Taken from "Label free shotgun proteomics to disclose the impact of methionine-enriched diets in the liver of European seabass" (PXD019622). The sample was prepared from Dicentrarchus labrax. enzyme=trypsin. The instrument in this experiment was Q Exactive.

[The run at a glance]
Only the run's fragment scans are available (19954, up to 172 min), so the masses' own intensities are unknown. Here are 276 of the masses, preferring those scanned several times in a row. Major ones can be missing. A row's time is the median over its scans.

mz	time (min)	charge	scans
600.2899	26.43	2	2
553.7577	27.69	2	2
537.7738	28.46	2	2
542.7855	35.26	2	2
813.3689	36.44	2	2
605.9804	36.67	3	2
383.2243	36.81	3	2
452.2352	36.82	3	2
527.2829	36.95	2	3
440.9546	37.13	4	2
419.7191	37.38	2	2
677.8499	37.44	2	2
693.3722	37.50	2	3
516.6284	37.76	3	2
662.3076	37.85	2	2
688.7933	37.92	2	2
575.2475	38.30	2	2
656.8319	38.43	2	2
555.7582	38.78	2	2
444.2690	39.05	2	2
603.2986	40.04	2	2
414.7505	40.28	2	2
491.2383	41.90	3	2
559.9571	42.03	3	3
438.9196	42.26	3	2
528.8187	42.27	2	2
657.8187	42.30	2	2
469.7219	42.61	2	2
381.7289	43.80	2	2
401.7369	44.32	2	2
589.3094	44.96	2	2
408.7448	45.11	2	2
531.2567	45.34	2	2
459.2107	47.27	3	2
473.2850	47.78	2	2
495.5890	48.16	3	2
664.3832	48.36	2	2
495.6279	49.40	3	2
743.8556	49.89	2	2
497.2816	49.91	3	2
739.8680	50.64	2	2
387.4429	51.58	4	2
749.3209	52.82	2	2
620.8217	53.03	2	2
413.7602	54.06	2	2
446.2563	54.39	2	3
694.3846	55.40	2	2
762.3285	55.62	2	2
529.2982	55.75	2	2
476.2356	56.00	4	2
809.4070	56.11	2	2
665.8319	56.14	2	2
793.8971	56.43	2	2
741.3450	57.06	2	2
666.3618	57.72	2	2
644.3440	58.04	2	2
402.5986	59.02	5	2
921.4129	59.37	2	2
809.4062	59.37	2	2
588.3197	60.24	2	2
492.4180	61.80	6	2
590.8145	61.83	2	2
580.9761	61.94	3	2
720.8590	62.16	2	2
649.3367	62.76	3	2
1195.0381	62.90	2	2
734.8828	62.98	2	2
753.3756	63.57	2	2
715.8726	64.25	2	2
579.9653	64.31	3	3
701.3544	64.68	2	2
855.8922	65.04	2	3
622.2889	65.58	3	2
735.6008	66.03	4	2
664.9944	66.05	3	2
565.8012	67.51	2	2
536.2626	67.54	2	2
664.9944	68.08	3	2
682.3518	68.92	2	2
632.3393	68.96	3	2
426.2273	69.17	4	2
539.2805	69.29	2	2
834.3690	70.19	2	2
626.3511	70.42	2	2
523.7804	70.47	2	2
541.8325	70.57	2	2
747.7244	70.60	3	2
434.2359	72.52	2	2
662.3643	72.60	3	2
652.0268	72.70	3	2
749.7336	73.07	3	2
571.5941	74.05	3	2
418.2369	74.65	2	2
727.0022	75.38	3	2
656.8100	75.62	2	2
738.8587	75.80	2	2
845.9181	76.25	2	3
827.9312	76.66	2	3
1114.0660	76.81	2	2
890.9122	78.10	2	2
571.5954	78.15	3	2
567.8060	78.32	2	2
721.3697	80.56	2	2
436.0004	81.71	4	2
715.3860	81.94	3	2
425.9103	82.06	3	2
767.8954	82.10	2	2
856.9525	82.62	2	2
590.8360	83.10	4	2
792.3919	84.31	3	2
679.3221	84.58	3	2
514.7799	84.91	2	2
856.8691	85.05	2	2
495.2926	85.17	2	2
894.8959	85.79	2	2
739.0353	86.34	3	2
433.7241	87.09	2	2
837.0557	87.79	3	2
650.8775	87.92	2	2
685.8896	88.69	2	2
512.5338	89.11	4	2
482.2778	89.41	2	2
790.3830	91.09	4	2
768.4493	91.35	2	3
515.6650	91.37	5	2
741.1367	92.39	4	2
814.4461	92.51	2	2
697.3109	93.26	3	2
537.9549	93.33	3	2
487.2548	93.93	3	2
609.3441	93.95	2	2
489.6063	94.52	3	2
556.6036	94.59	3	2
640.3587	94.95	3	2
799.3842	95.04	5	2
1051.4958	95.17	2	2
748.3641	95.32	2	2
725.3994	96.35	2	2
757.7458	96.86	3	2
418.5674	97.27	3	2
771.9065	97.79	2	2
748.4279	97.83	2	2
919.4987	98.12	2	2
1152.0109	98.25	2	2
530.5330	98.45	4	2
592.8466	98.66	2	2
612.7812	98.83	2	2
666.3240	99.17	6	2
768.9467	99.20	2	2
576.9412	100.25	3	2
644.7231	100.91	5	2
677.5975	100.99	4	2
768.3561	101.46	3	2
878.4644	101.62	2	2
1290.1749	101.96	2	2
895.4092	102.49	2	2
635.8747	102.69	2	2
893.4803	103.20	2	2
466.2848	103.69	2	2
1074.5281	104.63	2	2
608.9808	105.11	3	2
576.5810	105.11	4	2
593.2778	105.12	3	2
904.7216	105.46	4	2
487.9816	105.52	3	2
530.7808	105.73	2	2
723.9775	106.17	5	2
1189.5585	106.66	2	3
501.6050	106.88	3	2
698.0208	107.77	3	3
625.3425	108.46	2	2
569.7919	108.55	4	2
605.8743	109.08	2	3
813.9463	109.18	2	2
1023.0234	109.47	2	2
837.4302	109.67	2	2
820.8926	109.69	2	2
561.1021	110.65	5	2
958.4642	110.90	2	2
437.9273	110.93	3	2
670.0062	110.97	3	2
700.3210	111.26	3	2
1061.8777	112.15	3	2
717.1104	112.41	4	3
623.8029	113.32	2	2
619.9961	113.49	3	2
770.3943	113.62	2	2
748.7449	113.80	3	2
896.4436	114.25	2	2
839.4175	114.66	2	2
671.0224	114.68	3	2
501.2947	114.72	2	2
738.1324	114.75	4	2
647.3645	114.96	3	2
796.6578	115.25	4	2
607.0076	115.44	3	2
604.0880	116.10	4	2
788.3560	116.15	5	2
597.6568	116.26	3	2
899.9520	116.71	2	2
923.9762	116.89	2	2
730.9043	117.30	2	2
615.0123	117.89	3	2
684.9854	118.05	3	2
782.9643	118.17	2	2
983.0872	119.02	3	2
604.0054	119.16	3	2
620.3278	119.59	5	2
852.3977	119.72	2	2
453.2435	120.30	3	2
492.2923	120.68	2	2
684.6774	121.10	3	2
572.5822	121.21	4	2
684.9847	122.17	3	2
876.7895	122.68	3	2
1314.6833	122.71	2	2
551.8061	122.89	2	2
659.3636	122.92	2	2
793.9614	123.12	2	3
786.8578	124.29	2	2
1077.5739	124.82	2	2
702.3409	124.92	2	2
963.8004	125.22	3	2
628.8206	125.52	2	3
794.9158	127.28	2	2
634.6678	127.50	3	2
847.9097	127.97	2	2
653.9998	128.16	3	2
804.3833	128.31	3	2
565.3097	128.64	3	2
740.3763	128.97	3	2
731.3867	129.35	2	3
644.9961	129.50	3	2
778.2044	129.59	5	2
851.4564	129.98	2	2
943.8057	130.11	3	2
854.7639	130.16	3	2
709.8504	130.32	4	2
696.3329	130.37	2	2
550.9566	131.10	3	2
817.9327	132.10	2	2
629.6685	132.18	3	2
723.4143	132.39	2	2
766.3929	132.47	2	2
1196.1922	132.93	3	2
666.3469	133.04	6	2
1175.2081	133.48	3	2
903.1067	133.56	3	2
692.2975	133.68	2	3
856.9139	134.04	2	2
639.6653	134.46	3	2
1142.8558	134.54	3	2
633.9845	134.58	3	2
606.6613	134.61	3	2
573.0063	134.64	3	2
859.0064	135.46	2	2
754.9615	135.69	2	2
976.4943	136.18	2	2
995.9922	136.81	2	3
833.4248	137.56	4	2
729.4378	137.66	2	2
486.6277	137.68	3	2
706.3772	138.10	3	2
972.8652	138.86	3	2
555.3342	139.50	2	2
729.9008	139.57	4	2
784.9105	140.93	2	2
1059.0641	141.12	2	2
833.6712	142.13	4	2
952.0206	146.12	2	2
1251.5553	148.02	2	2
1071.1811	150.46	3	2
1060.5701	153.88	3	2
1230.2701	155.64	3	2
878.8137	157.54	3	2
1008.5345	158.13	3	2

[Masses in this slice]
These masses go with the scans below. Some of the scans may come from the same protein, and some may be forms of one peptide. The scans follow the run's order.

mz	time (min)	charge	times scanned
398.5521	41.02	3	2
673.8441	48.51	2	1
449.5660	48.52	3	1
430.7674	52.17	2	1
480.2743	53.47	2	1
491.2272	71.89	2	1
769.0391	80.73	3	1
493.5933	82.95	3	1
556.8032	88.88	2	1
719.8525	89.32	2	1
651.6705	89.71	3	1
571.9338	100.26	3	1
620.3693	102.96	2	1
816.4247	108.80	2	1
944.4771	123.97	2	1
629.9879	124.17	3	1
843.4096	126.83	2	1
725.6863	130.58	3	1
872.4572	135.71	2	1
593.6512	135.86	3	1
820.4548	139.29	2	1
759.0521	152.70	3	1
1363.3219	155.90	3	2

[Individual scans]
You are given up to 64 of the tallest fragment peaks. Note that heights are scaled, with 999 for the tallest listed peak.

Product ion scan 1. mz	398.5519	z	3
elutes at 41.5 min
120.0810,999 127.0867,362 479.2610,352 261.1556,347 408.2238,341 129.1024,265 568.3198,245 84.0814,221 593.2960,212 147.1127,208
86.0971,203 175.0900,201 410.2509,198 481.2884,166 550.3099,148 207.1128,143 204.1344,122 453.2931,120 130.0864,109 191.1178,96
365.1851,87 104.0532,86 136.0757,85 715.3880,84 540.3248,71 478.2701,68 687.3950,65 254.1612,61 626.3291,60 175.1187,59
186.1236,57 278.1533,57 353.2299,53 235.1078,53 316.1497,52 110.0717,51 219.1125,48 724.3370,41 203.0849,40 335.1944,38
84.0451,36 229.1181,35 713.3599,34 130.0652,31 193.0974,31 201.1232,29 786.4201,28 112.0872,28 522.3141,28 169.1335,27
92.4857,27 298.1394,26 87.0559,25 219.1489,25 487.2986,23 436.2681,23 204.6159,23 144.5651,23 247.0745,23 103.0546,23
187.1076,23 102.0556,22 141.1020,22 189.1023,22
Likeliest peptide: RPVGASFAFGGK
Probability correct: 0.99
Source protein: Protein transport protein Sec31A (sec31a, A0A8C4HUC2)
Ion assignments: 84.0814 is immonium K-17; 112.0872 is immonium R-17; 120.0810 is immonium F; 129.1024 is y1-18; 130.0864 is y1-17; 147.1127 is y1; 186.1236 is y2-18; 187.1076 is y2-17; 191.1178 is FA-28 internal; 204.1344 is y2; 204.6159 is y4^2+; 207.1128 is SF-28 internal; 219.1125 is FA internal; 235.1078 is SF internal; 254.1612 is b2; 261.1556 is y3; 353.2299 is b3; 408.2238 is y4; 410.2509 is b4; 453.2931 is a5; 479.2610 is y5; 481.2884 is b5; 540.3248 is a6; 550.3099 is b6-18; 568.3198 is b6; 626.3291 is y6; 687.3950 is a7; 713.3599 is y7; 715.3880 is b7; 786.4201 is b8

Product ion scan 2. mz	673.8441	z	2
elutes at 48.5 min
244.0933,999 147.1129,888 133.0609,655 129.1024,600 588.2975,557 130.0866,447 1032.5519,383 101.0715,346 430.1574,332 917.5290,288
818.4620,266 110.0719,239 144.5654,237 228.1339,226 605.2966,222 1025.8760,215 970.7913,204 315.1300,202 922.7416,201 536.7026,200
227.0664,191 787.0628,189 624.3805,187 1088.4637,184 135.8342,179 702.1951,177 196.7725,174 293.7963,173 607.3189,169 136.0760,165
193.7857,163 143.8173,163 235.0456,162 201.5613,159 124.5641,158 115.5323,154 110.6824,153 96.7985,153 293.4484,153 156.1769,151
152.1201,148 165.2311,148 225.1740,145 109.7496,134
Likeliest peptide: DQADVKDLDSLK
Probability correct: 0.90
Source protein: Phospholipase B-like (plbd1a, A0A8C4EM23)
Ion assignments: 101.0715 is immonium Q; 129.1024 is y1-18; 130.0866 is y1-17; 147.1129 is y1; 227.0664 is b2-17; 244.0933 is b2; 315.1300 is b3; 430.1574 is b4; 607.3189 is y11-18^2+; 818.4620 is y7; 917.5290 is y8; 1032.5519 is y9

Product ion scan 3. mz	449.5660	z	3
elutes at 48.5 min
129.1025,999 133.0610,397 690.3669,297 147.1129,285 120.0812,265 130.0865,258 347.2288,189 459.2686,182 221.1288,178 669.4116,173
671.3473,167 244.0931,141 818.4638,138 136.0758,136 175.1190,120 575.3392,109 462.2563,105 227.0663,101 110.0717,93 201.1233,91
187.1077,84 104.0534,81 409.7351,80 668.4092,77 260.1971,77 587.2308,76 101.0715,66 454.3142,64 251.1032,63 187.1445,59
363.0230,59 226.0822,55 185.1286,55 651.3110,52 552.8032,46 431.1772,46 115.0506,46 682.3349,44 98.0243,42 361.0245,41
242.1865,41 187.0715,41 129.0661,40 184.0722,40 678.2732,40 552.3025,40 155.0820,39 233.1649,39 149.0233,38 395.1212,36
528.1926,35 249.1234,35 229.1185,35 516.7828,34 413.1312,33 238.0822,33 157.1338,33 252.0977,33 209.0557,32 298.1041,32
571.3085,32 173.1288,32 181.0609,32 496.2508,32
Same neutral mass as scan 2, in a different charge state and at about the same time. The peaks in common include that scan's b2, y1 and y7.
Likeliest peptide: DQADVKDLDSLK
Probability correct: 0.99
Source protein: Phospholipase B-like (plbd1a, A0A8C4EM23)
Ion assignments: 101.0715 is immonium Q; 129.1025 is y1-18; 130.0865 is y1-17; 147.1129 is y1; 226.0822 is b2-18; 227.0663 is b2-17; 242.1865 is y2-18; 244.0931 is b2; 260.1971 is y2; 298.1041 is b3-17; 347.2288 is y3; 409.7351 is y7^2+; 413.1312 is b4-17; 431.1772 is DLDS internal; 459.2686 is y8^2+; 462.2563 is y4; 516.7828 is y9^2+; 552.3025 is y10^2+; 552.8032 is y10^2+ M+1; 575.3392 is y5; 690.3669 is y6; 818.4638 is y7

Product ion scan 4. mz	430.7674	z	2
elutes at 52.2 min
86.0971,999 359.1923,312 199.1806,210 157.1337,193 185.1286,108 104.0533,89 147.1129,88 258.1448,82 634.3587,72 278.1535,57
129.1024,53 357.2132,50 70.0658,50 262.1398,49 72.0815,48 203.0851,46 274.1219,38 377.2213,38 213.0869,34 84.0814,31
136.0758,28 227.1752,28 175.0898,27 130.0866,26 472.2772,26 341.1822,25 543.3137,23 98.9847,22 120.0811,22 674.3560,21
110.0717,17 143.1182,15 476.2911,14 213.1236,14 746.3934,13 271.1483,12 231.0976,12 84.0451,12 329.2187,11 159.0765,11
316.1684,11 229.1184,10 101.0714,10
Likeliest peptide: LISAVVMK
Probability correct: 0.99
Source protein: Protein transport protein Sec31A (sec31a, A0A8C4HUC2)
Ion assignments: 72.0815 is immonium V; 84.0814 is immonium K-17; 86.0971 is immonium L/I; 104.0533 is immonium M; 129.1024 is y1-18; 130.0866 is y1-17; 147.1129 is y1; 159.0765 is SA internal; 199.1806 is a2; 227.1752 is b2; 258.1448 is SAV internal; 278.1535 is y2; 357.2132 is SAVV internal; 377.2213 is y3; 476.2911 is y4; 634.3587 is y6

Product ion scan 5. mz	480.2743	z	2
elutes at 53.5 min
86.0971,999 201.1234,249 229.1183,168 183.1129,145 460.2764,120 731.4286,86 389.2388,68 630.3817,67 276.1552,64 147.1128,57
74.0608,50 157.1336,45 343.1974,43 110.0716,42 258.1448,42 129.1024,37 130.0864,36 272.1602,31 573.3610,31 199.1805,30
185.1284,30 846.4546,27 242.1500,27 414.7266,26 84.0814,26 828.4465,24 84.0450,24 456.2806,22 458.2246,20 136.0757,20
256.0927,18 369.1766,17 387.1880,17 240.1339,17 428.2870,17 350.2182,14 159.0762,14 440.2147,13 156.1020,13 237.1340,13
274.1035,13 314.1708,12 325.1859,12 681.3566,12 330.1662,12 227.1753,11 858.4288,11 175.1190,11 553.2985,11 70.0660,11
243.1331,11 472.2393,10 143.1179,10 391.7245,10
Likeliest peptide: LDTGIALEK
Probability correct: 0.99
Source protein: Pyruvate carboxylase (LOC127379184, A0A8C4HME9)
Ion assignments: 74.0608 is immonium T; 84.0450 is immonium E-18; 84.0814 is immonium K-17; 86.0971 is immonium L/I; 129.1024 is y1-18; 130.0864 is y1-17; 147.1128 is y1; 157.1336 is IA-28 internal; 159.0762 is TG internal; 185.1284 is IA internal; 201.1234 is a2; 229.1183 is b2; 242.1500 is GIA internal; 243.1331 is LE internal; 256.0927 is DTG-18 internal; 258.1448 is y2-18; 272.1602 is TGI internal; 274.1035 is DTG internal; 276.1552 is y2; 314.1708 is ALE internal; 330.1662 is b3; 343.1974 is TGIA internal; 369.1766 is b4-18; 387.1880 is b4; 389.2388 is y3; 414.7266 is y8-18^2+; 460.2764 is y4; 553.2985 is b6-18; 573.3610 is y5; 630.3817 is y6; 731.4286 is y7; 828.4465 is y8-18; 846.4546 is y8

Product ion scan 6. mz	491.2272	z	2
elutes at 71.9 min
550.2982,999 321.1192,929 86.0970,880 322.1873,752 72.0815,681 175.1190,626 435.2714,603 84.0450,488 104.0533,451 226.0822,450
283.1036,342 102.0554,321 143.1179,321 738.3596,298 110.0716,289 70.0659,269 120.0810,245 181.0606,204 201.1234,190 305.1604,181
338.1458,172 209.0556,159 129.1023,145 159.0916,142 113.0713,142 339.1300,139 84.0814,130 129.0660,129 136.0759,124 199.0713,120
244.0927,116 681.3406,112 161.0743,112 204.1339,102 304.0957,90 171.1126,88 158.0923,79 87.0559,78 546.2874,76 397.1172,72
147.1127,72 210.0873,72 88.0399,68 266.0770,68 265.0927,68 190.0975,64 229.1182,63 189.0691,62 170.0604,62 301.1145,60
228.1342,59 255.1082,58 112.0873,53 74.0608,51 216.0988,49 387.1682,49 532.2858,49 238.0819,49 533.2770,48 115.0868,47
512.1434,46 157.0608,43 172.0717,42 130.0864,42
Likeliest peptide: ENGMDIFR
Probability correct: 0.99
Source protein: Pyruvate carboxylase (LOC127379184, A0A8C4HME9)
Ion assignments: 84.0450 is immonium E-18; 86.0970 is immonium L/I; 87.0559 is immonium N; 88.0399 is immonium D; 102.0554 is a1; 104.0533 is immonium M; 112.0873 is immonium R-17; 120.0810 is immonium F; 158.0923 is y1-17; 161.0743 is GM-28 internal; 172.0717 is NG internal; 175.1190 is y1; 189.0691 is GM internal; 201.1234 is DI-28 internal; 216.0988 is a2; 226.0822 is b2-18; 229.1182 is DI internal; 244.0927 is b2; 283.1036 is b3-18; 301.1145 is b3; 304.0957 is GMD internal; 305.1604 is y2-17; 322.1873 is y2; 435.2714 is y3; 532.2858 is y4-18; 533.2770 is y4-17; 550.2982 is y4; 681.3406 is y5; 738.3596 is y6

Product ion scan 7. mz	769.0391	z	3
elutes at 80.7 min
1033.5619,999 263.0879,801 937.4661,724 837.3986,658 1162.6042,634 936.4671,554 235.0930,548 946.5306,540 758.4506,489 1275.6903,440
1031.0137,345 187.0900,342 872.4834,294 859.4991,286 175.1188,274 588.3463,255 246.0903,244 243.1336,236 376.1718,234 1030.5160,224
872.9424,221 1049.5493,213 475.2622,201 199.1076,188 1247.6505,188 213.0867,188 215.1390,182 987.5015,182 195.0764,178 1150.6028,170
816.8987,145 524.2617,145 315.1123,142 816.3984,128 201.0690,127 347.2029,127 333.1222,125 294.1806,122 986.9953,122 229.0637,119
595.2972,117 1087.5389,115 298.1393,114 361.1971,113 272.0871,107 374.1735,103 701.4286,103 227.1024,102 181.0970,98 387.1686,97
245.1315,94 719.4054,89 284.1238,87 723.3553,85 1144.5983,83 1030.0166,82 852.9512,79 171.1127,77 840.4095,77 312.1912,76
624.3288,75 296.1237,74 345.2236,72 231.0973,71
Likeliest peptide: MNSVELTEEERN(+0.98)GVLEEAVR
Probability correct: 0.98
Source protein: Heme oxygenase (LOC127354161, A1YVV0)
Ion assignments: 175.1188 is y1; 229.0637 is b2-17; 246.0903 is b2; 315.1123 is b3-18; 333.1222 is b3; 345.2236 is y3; 816.3984 is y14^2+; 816.8987 is y14^2+ M+1; 872.4834 is y8; 872.9424 is y15^2+; 937.4661 is y16^2+; 986.9953 is y17^2+; 987.5015 is y9; 1030.5160 is y18^2+; 1031.0137 is y18^2+ M+1; 1087.5389 is y19^2+

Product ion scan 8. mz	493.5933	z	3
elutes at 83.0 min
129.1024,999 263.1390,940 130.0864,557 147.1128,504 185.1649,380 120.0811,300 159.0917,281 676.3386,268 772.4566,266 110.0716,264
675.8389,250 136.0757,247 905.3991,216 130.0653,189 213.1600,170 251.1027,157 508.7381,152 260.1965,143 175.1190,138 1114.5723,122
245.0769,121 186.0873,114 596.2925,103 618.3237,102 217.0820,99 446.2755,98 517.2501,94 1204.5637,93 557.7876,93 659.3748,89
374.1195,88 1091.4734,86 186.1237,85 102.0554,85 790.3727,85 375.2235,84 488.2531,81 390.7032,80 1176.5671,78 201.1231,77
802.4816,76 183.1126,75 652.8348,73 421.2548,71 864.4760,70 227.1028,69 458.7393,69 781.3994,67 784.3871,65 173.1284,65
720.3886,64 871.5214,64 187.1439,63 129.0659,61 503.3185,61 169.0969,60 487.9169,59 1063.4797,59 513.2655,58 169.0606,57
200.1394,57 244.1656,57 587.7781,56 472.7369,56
Likeliest peptide: KDEELFRDWLK
Probability correct: 0.99
Source protein: Barrier-to-autointegration factor (banf1, A0A8P4KD63)
Ion assignments: 102.0554 is immonium E; 120.0811 is immonium F; 129.1024 is y1-18; 130.0864 is y1-17; 147.1128 is y1; 159.0917 is immonium W; 227.1028 is b2-17; 260.1965 is y2; 374.1195 is DEE internal; 446.2755 is y3; 487.9169 is prec-17^3+; 488.2531 is prec-17^3+ M+1; 508.7381 is b8-17^2+; 517.2501 is b8^2+; 618.3237 is y9^2+; 675.8389 is y10^2+; 676.3386 is y10^2+ M+1; 864.4760 is y6

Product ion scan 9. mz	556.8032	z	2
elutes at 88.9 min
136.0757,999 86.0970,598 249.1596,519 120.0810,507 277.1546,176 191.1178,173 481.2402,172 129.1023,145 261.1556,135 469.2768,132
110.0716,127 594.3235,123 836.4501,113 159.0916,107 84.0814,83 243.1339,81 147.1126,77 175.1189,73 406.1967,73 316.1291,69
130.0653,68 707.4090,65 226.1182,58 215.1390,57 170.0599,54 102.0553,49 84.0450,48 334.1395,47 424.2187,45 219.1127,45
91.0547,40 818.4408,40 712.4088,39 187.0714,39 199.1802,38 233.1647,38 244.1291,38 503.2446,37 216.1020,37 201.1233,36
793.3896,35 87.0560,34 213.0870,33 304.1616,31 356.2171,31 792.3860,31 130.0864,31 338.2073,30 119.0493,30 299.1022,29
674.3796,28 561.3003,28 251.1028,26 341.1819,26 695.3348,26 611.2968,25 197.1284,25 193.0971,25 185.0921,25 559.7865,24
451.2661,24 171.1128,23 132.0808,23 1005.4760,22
Likeliest peptide: YLELLGYNK
Probability correct: 0.99
Source protein: Protein transport protein Sec31A (sec31a, A0A8C4HUC2)
Ion assignments: 84.0450 is immonium E-18; 84.0814 is immonium K-17; 86.0970 is immonium L/I; 87.0560 is immonium N; 102.0553 is immonium E; 129.1023 is y1-18; 130.0864 is y1-17; 136.0757 is immonium Y; 147.1126 is y1; 171.1128 is LG internal; 215.1390 is LE-28 internal; 243.1339 is LE internal; 244.1291 is y2-17; 249.1596 is a2; 261.1556 is y2; 277.1546 is b2; 338.2073 is LEL-18 internal; 356.2171 is LEL internal; 406.1967 is b3; 424.2187 is y3; 481.2402 is y4; 594.3235 is y5; 707.4090 is y6; 818.4408 is y7-18; 836.4501 is y7

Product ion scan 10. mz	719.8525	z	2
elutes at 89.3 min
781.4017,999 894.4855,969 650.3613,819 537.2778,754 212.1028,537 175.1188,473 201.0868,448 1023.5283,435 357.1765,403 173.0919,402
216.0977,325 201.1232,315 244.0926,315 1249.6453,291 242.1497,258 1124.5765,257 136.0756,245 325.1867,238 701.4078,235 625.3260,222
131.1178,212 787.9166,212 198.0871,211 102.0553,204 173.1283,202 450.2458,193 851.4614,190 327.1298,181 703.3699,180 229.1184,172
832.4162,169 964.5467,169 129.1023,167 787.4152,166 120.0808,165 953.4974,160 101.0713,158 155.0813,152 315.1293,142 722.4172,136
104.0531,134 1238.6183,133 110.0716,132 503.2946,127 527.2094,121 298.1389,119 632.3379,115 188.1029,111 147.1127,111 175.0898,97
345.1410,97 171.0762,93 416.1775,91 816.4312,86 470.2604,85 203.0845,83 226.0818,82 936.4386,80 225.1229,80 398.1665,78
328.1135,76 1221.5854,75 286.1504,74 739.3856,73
Likeliest peptide: AENTELMLSFQR
Probability correct: 0.99
Source protein: Heme oxygenase (LOC127354161, A1YVV0)
Ion assignments: 101.0713 is immonium Q; 102.0553 is immonium E; 104.0531 is immonium M; 120.0808 is immonium F; 173.0919 is a2; 173.1283 is LS-28 internal; 175.1188 is y1; 188.1029 is NT-28 internal; 198.0871 is NT-18 internal; 201.0868 is b2; 201.1232 is LS internal; 216.0977 is NT internal; 226.0818 is EN-18 internal; 244.0926 is EN internal; 286.1504 is y2-17; 315.1293 is b3; 327.1298 is ENT-18 internal; 345.1410 is ENT internal; 398.1665 is b4-18; 416.1775 is b4; 450.2458 is y3; 527.2094 is b5-18; 537.2778 is y4; 650.3613 is y5; 781.4017 is y6; 894.4855 is y7; 1023.5283 is y8; 1124.5765 is y9; 1221.5854 is y10-17; 1238.6183 is y10

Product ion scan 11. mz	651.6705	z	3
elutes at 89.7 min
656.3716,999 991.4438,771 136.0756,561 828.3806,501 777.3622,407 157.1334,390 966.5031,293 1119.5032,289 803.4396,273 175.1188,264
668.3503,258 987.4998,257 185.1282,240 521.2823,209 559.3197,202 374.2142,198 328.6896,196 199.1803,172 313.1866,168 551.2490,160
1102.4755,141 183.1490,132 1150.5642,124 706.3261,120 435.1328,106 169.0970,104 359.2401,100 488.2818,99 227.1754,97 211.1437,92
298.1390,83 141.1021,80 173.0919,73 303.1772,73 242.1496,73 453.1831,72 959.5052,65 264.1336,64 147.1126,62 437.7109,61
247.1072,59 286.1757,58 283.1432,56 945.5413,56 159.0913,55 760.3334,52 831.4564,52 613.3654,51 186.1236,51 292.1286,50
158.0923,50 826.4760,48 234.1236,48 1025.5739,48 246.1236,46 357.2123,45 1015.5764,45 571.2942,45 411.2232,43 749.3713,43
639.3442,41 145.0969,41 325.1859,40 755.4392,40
Likeliest peptide: NSNHPGVAPIYFPAELAR
Probability correct: 0.99
Source protein: Heme oxygenase (LOC127354161, A1YVV0)
Ion assignments: 136.0756 is immonium Y; 141.1021 is AP-28 internal; 157.1334 is LA-28 internal; 158.0923 is y1-17; 169.0970 is AP internal; 175.1188 is y1; 183.1490 is PI-28 internal; 185.1282 is LA internal; 211.1437 is PI internal; 298.1390 is PAE internal; 325.1859 is PGVA internal; 328.6896 is y6^2+; 359.2401 is y3; 411.2232 is PAEL internal; 437.7109 is b9^2+; 453.1831 is b4; 488.2818 is y4; 559.3197 is y5; 639.3442 is y6-17; 656.3716 is y6; 706.3261 is b7; 749.3713 is a8; 760.3334 is b8-17; 777.3622 is b8; 803.4396 is y7; 959.5052 is a10; 966.5031 is y8; 987.4998 is b10; 1150.5642 is b11

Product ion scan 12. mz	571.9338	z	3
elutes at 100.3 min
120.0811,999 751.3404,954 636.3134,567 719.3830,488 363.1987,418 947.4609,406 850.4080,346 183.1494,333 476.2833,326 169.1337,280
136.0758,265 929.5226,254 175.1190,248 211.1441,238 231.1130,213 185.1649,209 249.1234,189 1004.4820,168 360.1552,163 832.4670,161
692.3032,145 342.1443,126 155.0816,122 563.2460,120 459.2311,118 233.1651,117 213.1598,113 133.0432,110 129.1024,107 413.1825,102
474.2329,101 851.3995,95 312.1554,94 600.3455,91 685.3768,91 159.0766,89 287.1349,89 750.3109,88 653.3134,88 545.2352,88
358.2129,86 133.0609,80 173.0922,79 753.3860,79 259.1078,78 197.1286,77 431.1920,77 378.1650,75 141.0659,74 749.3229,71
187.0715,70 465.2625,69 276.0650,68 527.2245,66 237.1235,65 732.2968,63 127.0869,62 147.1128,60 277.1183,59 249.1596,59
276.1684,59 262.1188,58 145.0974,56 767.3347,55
Likeliest peptide: EFTANFGPVDC(+57.02)LSTR
Probability correct: 0.99
Source protein: Pyruvate carboxylase (LOC127379184, A0A8C4HME9)
Ion assignments: 120.0811 is immonium F; 127.0869 is GP-28 internal; 133.0432 is immonium C(cam); 145.0974 is TA-28 internal; 155.0816 is GP internal; 169.1337 is PV-28 internal; 173.0922 is TA internal; 175.1190 is y1; 197.1286 is PV internal; 249.1234 is a2; 259.1078 is b2-18; 262.1188 is NF internal; 276.0650 is DC(+57.02) internal; 276.1684 is y2; 277.1183 is b2; 287.1349 is TAN internal; 312.1554 is PVD internal; 360.1552 is b3-18; 363.1987 is y3; 378.1650 is b3; 431.1920 is b4-18; 474.2329 is y8^2+; 476.2833 is y4; 545.2352 is b5-18; 563.2460 is b5; 636.3134 is y5; 692.3032 is b6-18; 749.3229 is b7-18; 750.3109 is b7-17; 751.3404 is y6; 767.3347 is b7; 850.4080 is y7; 947.4609 is y8; 1004.4820 is y9

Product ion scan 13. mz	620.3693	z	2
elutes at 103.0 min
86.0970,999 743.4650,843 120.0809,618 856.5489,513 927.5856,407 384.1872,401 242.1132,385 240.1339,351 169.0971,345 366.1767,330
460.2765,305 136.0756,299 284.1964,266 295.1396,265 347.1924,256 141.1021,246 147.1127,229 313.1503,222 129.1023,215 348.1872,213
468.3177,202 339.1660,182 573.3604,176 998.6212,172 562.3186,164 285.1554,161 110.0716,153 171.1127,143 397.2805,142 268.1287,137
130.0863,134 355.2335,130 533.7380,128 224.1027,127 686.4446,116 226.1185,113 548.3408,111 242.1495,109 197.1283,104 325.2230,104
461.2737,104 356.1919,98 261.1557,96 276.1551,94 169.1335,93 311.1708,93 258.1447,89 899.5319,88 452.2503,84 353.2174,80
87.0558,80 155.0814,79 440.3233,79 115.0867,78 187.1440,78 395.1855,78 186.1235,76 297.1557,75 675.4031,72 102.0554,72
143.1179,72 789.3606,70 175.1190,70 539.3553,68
Likeliest peptide: SGPAAIGILLAEK
Probability correct: 0.99
Source protein: Protein transport protein Sec31A (sec31a, A0A8C4HUC2)
Ion assignments: 86.0970 is immonium L/I; 102.0554 is immonium E; 129.1023 is y1-18; 130.0863 is y1-17; 141.1021 is PA-28 internal; 143.1179 is IG-28 internal; 147.1127 is y1; 155.0814 is GP internal; 169.0971 is PA internal; 171.1127 is IG internal; 224.1027 is b3-18; 226.1185 is GPA internal; 240.1339 is PAA internal; 242.1132 is b3; 242.1495 is AIG internal; 258.1447 is y2-18; 276.1551 is y2; 284.1964 is IGI internal; 285.1554 is a4; 295.1396 is b4-18; 297.1557 is GPAA internal; 313.1503 is b4; 347.1924 is y3; 353.2174 is PAAI internal; 355.2335 is AIGI internal; 356.1919 is a5; 366.1767 is b5-18; 384.1872 is b5; 397.2805 is IGIL internal; 460.2765 is y4; 548.3408 is y11^2+; 573.3604 is y5; 686.4446 is y6; 743.4650 is y7; 856.5489 is y8; 927.5856 is y9; 998.6212 is y10

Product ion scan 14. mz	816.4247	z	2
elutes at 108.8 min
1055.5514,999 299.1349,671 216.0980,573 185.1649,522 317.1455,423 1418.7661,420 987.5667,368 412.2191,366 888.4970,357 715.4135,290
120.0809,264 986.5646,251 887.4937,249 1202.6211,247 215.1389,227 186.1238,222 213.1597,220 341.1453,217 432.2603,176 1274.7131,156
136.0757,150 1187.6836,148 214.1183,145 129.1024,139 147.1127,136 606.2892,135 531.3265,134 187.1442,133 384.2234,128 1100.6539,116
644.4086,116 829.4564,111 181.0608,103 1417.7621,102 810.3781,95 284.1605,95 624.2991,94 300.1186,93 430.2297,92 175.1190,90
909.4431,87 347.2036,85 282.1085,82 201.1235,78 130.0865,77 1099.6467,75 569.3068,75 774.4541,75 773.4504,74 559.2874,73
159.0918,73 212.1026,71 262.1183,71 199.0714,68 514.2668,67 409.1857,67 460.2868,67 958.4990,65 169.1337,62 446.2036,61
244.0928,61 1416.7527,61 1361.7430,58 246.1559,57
Likeliest peptide: SQTLFPENPSVWVK
Probability correct: 0.99
Source protein: Transmembrane protein 214 (tmem214, A0A8C4DE24)
Ion assignments: 120.0809 is immonium F; 129.1024 is y1-18; 130.0865 is y1-17; 147.1127 is y1; 159.0918 is immonium W; 187.1442 is TL-28 internal; 199.0714 is b2-17; 212.1026 is NP internal; 215.1389 is TL internal; 216.0980 is b2; 244.0928 is EN internal; 284.1605 is PSV internal; 299.1349 is b3-18; 300.1186 is b3-17; 317.1455 is b3; 341.1453 is PEN internal; 412.2191 is b4-18; 430.2297 is b4; 432.2603 is y3; 531.3265 is y4; 559.2874 is b5-18; 569.3068 is PSVWV internal; 624.2991 is PENPSV internal; 715.4135 is y6; 829.4564 is y7; 958.4990 is y8; 1055.5514 is y9; 1202.6211 is y10; 1416.7527 is y12
Probably co-isolated: VIGSSSLVNELALTAR [z=2] - 175.1190 is y1; 213.1597 is b2; 246.1559 is y2; 347.2036 is y3; 460.2868 is y4; 644.4086 is y6; 773.4504 is y7; 887.4937 is y8; 986.5646 is y9; 1099.6467 is y10; 1417.7621 is y14

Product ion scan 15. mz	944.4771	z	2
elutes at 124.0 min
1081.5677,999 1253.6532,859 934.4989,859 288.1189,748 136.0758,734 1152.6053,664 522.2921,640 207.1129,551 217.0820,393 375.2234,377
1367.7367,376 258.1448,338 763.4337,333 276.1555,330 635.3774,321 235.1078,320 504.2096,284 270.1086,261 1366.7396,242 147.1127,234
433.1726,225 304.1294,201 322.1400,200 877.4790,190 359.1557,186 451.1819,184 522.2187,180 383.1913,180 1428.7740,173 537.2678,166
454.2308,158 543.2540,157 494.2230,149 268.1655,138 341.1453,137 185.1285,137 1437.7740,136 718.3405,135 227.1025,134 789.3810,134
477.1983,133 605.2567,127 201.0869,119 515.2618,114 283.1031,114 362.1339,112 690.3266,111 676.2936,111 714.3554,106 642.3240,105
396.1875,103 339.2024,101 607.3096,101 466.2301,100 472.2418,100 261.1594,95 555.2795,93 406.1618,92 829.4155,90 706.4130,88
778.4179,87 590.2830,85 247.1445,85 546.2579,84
Likeliest peptide: AYSEALTAFGNGALFVEK
Probability correct: 0.99
Source protein: Pyruvate carboxylase (LOC127379184, A0A8C4HME9)
Ion assignments: 136.0758 is immonium Y; 147.1127 is y1; 185.1285 is AL internal; 201.0869 is EA internal; 207.1129 is a2; 217.0820 is SE internal; 235.1078 is b2; 247.1445 is FV internal; 258.1448 is y2-18; 261.1594 is LF internal; 270.1086 is SEA-18 internal; 276.1555 is y2; 288.1189 is SEA internal; 304.1294 is b3-18; 322.1400 is b3; 375.2234 is y3; 433.1726 is b4-18; 451.1819 is b4; 494.2230 is a5; 504.2096 is b5-18; 522.2187 is b5; 522.2921 is y4; 635.3774 is y5; 706.4130 is y6; 718.3405 is b7-18; 763.4337 is y7; 789.3810 is b8-18; 877.4790 is y8; 934.4989 is y9; 1081.5677 is y10; 1152.6053 is y11; 1253.6532 is y12; 1366.7396 is y13; 1367.7367 is y13 M+1; 1437.7740 is y14

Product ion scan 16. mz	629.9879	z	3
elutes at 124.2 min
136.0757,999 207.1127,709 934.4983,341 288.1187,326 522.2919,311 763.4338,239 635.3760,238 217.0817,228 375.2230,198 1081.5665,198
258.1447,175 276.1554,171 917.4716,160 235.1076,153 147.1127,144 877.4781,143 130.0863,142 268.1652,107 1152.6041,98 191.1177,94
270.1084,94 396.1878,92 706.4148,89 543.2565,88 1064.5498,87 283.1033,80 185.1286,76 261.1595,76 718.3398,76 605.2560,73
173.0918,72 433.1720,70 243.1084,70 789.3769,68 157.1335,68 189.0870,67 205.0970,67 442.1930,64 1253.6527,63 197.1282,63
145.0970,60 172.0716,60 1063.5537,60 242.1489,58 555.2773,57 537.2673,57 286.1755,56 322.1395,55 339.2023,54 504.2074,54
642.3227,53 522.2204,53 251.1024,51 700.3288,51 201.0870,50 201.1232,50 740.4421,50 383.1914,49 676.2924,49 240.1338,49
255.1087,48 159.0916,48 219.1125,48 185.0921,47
Same neutral mass as scan 15, in a different charge state and at about the same time. Recurring here: that scan's y5, y6, y7, y8, y9, y10, y11 and y12.
Likeliest peptide: AYSEALTAFGNGALFVEK
Probability correct: 0.99
Source protein: Pyruvate carboxylase (LOC127379184, A0A8C4HME9)
Ion assignments: 130.0863 is y1-17; 136.0757 is immonium Y; 145.0970 is TA-28 internal; 147.1127 is y1; 157.1335 is AL-28 internal; 172.0716 is GN internal; 173.0918 is TA internal; 185.1286 is AL internal; 189.0870 is SE-28 internal; 191.1177 is AF-28 internal; 201.0870 is EA internal; 205.0970 is FG internal; 207.1127 is a2; 217.0817 is SE internal; 219.1125 is AF internal; 235.1076 is b2; 242.1489 is GAL internal; 243.1084 is NGA internal; 251.1024 is YS internal; 258.1447 is y2-18; 261.1595 is LF internal; 268.1652 is ALT-18 internal; 270.1084 is SEA-18 internal; 276.1554 is y2; 286.1755 is ALT internal; 288.1187 is SEA internal; 322.1395 is b3; 375.2230 is y3; 433.1720 is b4-18; 504.2074 is b5-18; 522.2204 is b5; 522.2919 is y4; 635.3760 is y5; 706.4148 is y6; 718.3398 is b7-18; 763.4338 is y7; 789.3769 is b8-18; 877.4781 is y8; 917.4716 is y9-17; 934.4983 is y9; 1063.5537 is y10-18; 1064.5498 is y10-17; 1081.5665 is y10; 1152.6041 is y11; 1253.6527 is y12

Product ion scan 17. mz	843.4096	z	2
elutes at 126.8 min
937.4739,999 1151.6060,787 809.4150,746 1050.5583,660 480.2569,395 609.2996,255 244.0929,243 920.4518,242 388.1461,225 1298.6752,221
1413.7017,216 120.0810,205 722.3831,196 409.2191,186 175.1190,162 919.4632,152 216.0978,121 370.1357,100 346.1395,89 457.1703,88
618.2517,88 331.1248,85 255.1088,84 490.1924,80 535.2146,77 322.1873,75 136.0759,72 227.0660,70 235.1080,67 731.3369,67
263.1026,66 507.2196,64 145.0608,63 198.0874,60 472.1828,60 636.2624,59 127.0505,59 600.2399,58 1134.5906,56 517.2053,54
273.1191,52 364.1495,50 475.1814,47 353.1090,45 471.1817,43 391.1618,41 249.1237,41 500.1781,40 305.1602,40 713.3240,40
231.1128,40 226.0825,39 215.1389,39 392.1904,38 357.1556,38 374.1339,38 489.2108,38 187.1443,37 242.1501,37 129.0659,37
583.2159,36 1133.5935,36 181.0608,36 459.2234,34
Likeliest peptide: GSQDFTIQSLEASFR
Probability correct: 0.99
Source protein: Translocon-associated protein subunit alpha (LOC127372471, A0A8P4GLF3)
Ion assignments: 120.0810 is immonium F; 127.0505 is b2-18; 145.0608 is b2; 175.1190 is y1; 187.1443 is TI-28 internal; 198.0874 is SQ-18 internal; 215.1389 is TI internal; 216.0978 is SQ internal; 231.1128 is FT-18 internal; 235.1080 is SF internal; 242.1501 is IQ internal; 244.0929 is QD internal; 249.1237 is FT internal; 255.1088 is b3-18; 263.1026 is DF internal; 273.1191 is b3; 305.1602 is y2-17; 322.1873 is y2; 331.1248 is SQD internal; 346.1395 is DFT-18 internal; 364.1495 is DFT internal; 370.1357 is b4-18; 388.1461 is b4; 391.1618 is QDF internal; 392.1904 is y3-17; 409.2191 is y3; 480.2569 is y4; 507.2196 is a5; 517.2053 is b5-18; 535.2146 is b5; 609.2996 is y5; 618.2517 is b6-18; 636.2624 is b6; 722.3831 is y6; 731.3369 is b7-18; 809.4150 is y7; 919.4632 is y8-18; 920.4518 is y8-17; 937.4739 is y8; 1050.5583 is y9; 1133.5935 is y10-18; 1151.6060 is y10; 1298.6752 is y11; 1413.7017 is y12

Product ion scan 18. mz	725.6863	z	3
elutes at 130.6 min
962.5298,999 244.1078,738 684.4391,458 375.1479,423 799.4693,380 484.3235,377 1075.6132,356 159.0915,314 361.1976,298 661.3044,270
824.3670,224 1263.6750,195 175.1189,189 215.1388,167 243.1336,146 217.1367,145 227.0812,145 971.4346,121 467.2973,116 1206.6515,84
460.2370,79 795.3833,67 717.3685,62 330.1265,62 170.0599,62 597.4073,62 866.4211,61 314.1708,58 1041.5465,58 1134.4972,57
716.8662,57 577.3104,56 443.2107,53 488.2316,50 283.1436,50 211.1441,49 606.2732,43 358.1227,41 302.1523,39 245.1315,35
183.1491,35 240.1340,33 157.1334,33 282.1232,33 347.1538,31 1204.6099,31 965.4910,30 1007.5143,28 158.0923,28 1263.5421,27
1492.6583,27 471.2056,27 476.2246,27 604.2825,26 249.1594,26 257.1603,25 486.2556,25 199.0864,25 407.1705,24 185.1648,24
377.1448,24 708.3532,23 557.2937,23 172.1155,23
Likeliest peptide: LEAIEKDLEYFYGQDWR
Probability correct: 0.98
Source protein: Heme oxygenase (LOC127354161, A1YVV0)
Ion assignments: 158.0923 is y1-17; 159.0915 is immonium W; 175.1189 is y1; 215.1388 is a2; 243.1336 is b2; 314.1708 is b3; 361.1976 is y2; 443.2107 is EAIE internal; 476.2246 is y3; 486.2556 is IEKD internal; 604.2825 is y4; 661.3044 is y5; 824.3670 is y6; 971.4346 is y7; 1041.5465 is b9; 1134.4972 is y8; 1204.6099 is b10; 1263.5421 is y9

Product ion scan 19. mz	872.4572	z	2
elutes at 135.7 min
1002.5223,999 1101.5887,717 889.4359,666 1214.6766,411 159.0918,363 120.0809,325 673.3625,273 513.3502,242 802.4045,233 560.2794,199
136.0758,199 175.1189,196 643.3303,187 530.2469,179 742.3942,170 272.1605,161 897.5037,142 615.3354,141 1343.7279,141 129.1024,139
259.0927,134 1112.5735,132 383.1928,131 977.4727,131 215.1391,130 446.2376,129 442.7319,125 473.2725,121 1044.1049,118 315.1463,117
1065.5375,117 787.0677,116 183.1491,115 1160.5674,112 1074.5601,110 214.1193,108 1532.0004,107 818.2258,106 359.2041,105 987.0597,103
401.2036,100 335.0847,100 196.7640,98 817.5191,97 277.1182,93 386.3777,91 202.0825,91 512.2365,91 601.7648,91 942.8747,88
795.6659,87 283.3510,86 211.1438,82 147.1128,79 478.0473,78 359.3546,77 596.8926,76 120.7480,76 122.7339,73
Likeliest peptide: TGLEELVLSEINSPSR
Probability correct: 0.98
Source protein: GRIP1 associated protein 1 (gripap1, A0A8P4KD54)
Ion assignments: 175.1189 is y1; 202.0825 is NS internal; 259.0927 is EE internal; 272.1605 is b3; 359.2041 is y3; 383.1928 is b4-18; 401.2036 is b4; 446.2376 is y4; 512.2365 is b5-18; 530.2469 is b5; 560.2794 is y5; 615.3354 is a6; 643.3303 is b6; 673.3625 is y6; 742.3942 is b7; 802.4045 is y7; 889.4359 is y8; 1002.5223 is y9; 1101.5887 is y10; 1214.6766 is y11; 1343.7279 is y12

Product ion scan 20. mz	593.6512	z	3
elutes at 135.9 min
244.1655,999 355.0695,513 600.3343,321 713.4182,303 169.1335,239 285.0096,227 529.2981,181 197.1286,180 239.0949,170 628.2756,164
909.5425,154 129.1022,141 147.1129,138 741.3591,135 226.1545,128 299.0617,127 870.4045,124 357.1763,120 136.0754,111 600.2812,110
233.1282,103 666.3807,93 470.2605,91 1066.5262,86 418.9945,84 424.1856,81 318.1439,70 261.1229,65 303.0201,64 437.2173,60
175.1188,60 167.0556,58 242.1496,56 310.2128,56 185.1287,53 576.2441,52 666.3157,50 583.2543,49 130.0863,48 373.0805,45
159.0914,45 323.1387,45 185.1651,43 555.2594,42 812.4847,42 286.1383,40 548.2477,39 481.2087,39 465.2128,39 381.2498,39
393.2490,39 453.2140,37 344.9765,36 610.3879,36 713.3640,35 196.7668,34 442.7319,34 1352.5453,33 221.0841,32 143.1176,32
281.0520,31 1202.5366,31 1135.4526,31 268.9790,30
Likeliest peptide: FGPYYIEPVIAGLDPK
Probability correct: 0.99
Source protein: Proteasome subunit beta (psmb3, A0A8C4F1V1)
Ion assignments: 129.1022 is y1-18; 130.0863 is y1-17; 136.0754 is immonium Y; 147.1129 is y1; 169.1335 is PV-28 internal; 185.1287 is IA internal; 197.1286 is PV internal; 226.1545 is y2-18; 233.1282 is PY-28 internal; 242.1496 is IAG internal; 244.1655 is y2; 261.1229 is PY internal; 286.1383 is GLD internal; 310.2128 is PVI internal; 318.1439 is GPY internal; 357.1763 is AGLD internal; 381.2498 is PVIA internal; 424.1856 is PYY internal; 437.2173 is a4; 465.2128 is b4; 481.2087 is GPYY internal; 529.2981 is y5; 600.2812 is a5; 600.3343 is y6; 628.2756 is b5; 666.3157 is PYYIE internal; 713.3640 is a6; 713.4182 is y7; 741.3591 is b6; 812.4847 is y8; 870.4045 is b7; 909.5425 is y9; 1066.5262 is b9

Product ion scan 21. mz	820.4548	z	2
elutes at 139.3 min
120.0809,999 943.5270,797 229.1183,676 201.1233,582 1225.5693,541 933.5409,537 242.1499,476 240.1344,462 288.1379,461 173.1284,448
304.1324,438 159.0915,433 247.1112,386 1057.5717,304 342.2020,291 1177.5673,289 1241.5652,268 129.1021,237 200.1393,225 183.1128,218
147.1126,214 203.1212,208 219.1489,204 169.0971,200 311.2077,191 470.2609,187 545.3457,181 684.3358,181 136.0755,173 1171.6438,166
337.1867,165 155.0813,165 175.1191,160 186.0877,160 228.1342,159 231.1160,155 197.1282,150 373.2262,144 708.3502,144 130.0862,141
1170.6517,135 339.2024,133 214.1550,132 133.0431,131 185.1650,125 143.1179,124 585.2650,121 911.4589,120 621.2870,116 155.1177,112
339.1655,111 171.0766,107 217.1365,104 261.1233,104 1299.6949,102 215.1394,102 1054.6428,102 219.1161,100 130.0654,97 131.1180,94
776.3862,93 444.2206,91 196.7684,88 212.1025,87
Likeliest peptide: DLIQLNPTAEWVIK
Probability correct: 0.99
Source protein: Rho GTPase activating protein 18 (A0A8C4E0S0)
Ion assignments: 129.1021 is y1-18; 130.0862 is y1-17; 147.1126 is y1; 159.0915 is immonium W; 201.1233 is a2; 229.1183 is b2; 342.2020 is b3; 470.2609 is b4; 545.3457 is y4; 585.2650 is PTAEW internal; 684.3358 is PTAEWV internal; 943.5270 is y8; 1057.5717 is y9; 1170.6517 is y10

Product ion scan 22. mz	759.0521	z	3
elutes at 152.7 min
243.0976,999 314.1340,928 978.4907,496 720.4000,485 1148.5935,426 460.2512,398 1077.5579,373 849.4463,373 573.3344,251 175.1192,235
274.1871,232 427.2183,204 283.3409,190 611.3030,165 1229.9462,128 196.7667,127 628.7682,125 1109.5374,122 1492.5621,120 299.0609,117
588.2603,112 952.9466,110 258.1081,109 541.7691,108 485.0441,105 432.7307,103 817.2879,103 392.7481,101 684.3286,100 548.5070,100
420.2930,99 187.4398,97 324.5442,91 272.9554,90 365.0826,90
Likeliest peptide: (+42.01)-AEALTTQEQLAVEEFLGEVR
Probability correct: 0.99
Source protein: Tyrosine-protein phosphatase non-receptor type 9 (ptpn9b, A0A8C4P1A8)
Ion assignments: 175.1192 is y1; 243.0976 is b2; 258.1081 is QE internal; 274.1871 is y2; 314.1340 is b3; 427.2183 is b4; 460.2512 is y4; 573.3344 is y5; 611.3030 is b6-18; 720.4000 is y6; 849.4463 is y7; 978.4907 is y8; 1077.5579 is y9; 1109.5374 is b10-18; 1148.5935 is y10

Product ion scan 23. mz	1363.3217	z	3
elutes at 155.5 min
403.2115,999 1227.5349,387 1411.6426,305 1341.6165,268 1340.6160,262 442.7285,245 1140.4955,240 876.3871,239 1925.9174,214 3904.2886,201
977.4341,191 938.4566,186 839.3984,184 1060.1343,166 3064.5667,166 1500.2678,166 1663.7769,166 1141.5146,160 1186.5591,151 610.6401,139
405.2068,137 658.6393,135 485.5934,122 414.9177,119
Likeliest peptide: VFDSLNYVPNMLLGMEAAGAAGGVVEAAISYTGDVSDPMR
Probability correct: 0.60
Other possibilities: anything else (confidence 0.40)
Source protein: Pyruvate carboxylase (LOC127379184, A0A8C4HME9), if the peptide is right
Ion assignments: 403.2115 is y3; 839.3984 is b7; 876.3871 is y8; 938.4566 is b8; 977.4341 is y9; 1140.4955 is y10; 1227.5349 is y11; 1340.6160 is y12; 1341.6165 is y12 M+1; 1411.6426 is y13

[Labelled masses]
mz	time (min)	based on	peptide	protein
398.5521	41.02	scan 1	RPVGASFAFGGK	sec31a
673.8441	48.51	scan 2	DQADVKDLDSLK	plbd1a
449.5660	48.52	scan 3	DQADVKDLDSLK	plbd1a
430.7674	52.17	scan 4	LISAVVMK	sec31a
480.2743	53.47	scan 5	LDTGIALEK	Pyruvate carboxylase (A0A8C4HME9)
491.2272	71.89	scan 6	ENGMDIFR	Pyruvate carboxylase (A0A8C4HME9)
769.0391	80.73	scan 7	MNSVELTEEERN(+0.98)GVLEEAVR	Heme oxygenase (A1YVV0)
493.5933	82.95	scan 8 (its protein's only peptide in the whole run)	KDEELFRDWLK	banf1 (rests on one peptide)
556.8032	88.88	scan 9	YLELLGYNK	sec31a
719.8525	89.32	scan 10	AENTELMLSFQR	Heme oxygenase (A1YVV0)
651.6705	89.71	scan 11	NSNHPGVAPIYFPAELAR	Heme oxygenase (A1YVV0)
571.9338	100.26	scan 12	EFTANFGPVDC(+57.02)LSTR	Pyruvate carboxylase (A0A8C4HME9)
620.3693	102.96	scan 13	SGPAAIGILLAEK	sec31a
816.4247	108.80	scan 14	SQTLFPENPSVWVK	tmem214
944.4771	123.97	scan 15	AYSEALTAFGNGALFVEK	Pyruvate carboxylase (A0A8C4HME9)
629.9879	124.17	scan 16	AYSEALTAFGNGALFVEK	Pyruvate carboxylase (A0A8C4HME9)
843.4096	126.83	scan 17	GSQDFTIQSLEASFR	Translocon-associated protein subunit alpha (A0A8P4GLF3)
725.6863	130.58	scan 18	LEAIEKDLEYFYGQDWR	Heme oxygenase (A1YVV0)
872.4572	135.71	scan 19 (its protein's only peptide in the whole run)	TGLEELVLSEINSPSR	gripap1 (rests on one peptide)
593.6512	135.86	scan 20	FGPYYIEPVIAGLDPK	psmb3
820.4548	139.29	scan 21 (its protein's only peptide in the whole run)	DLIQLNPTAEWVIK	Rho GTPase activating protein 18 (A0A8C4E0S0) (rests on one peptide)
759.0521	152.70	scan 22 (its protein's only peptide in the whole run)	(+42.01)-AEALTTQEQLAVEEFLGEVR	ptpn9b (rests on one peptide)
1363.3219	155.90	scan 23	VFDSLNYVPNMLLGMEAAGAAGGVVEAAISYTGDVSDPMR (uncertain)	Pyruvate carboxylase (A0A8C4HME9), if the peptide is right

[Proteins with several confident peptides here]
- Scans 1, 4, 9 and 13: 4 peptides of Protein transport protein Sec31A (sec31a, A0A8C4HUC2). These scans cover residues 392-403, 487-495, 748-755 and 857-869 of its 1399 residues.
- Scans 5, 6, 12, 15 and 16: 4 peptides of Pyruvate carboxylase (LOC127379184, A0A8C4HME9). These scans cover residues 238-255, 686-693, 840-848 and 1040-1054 of its 1197 residues. Scan 23 may belong here too.
- Scans 7, 10, 11 and 18: 4 peptides of Heme oxygenase (LOC127354161, A1YVV0). These scans cover residues 34-45, 74-108 and 191-210 of its 277 residues.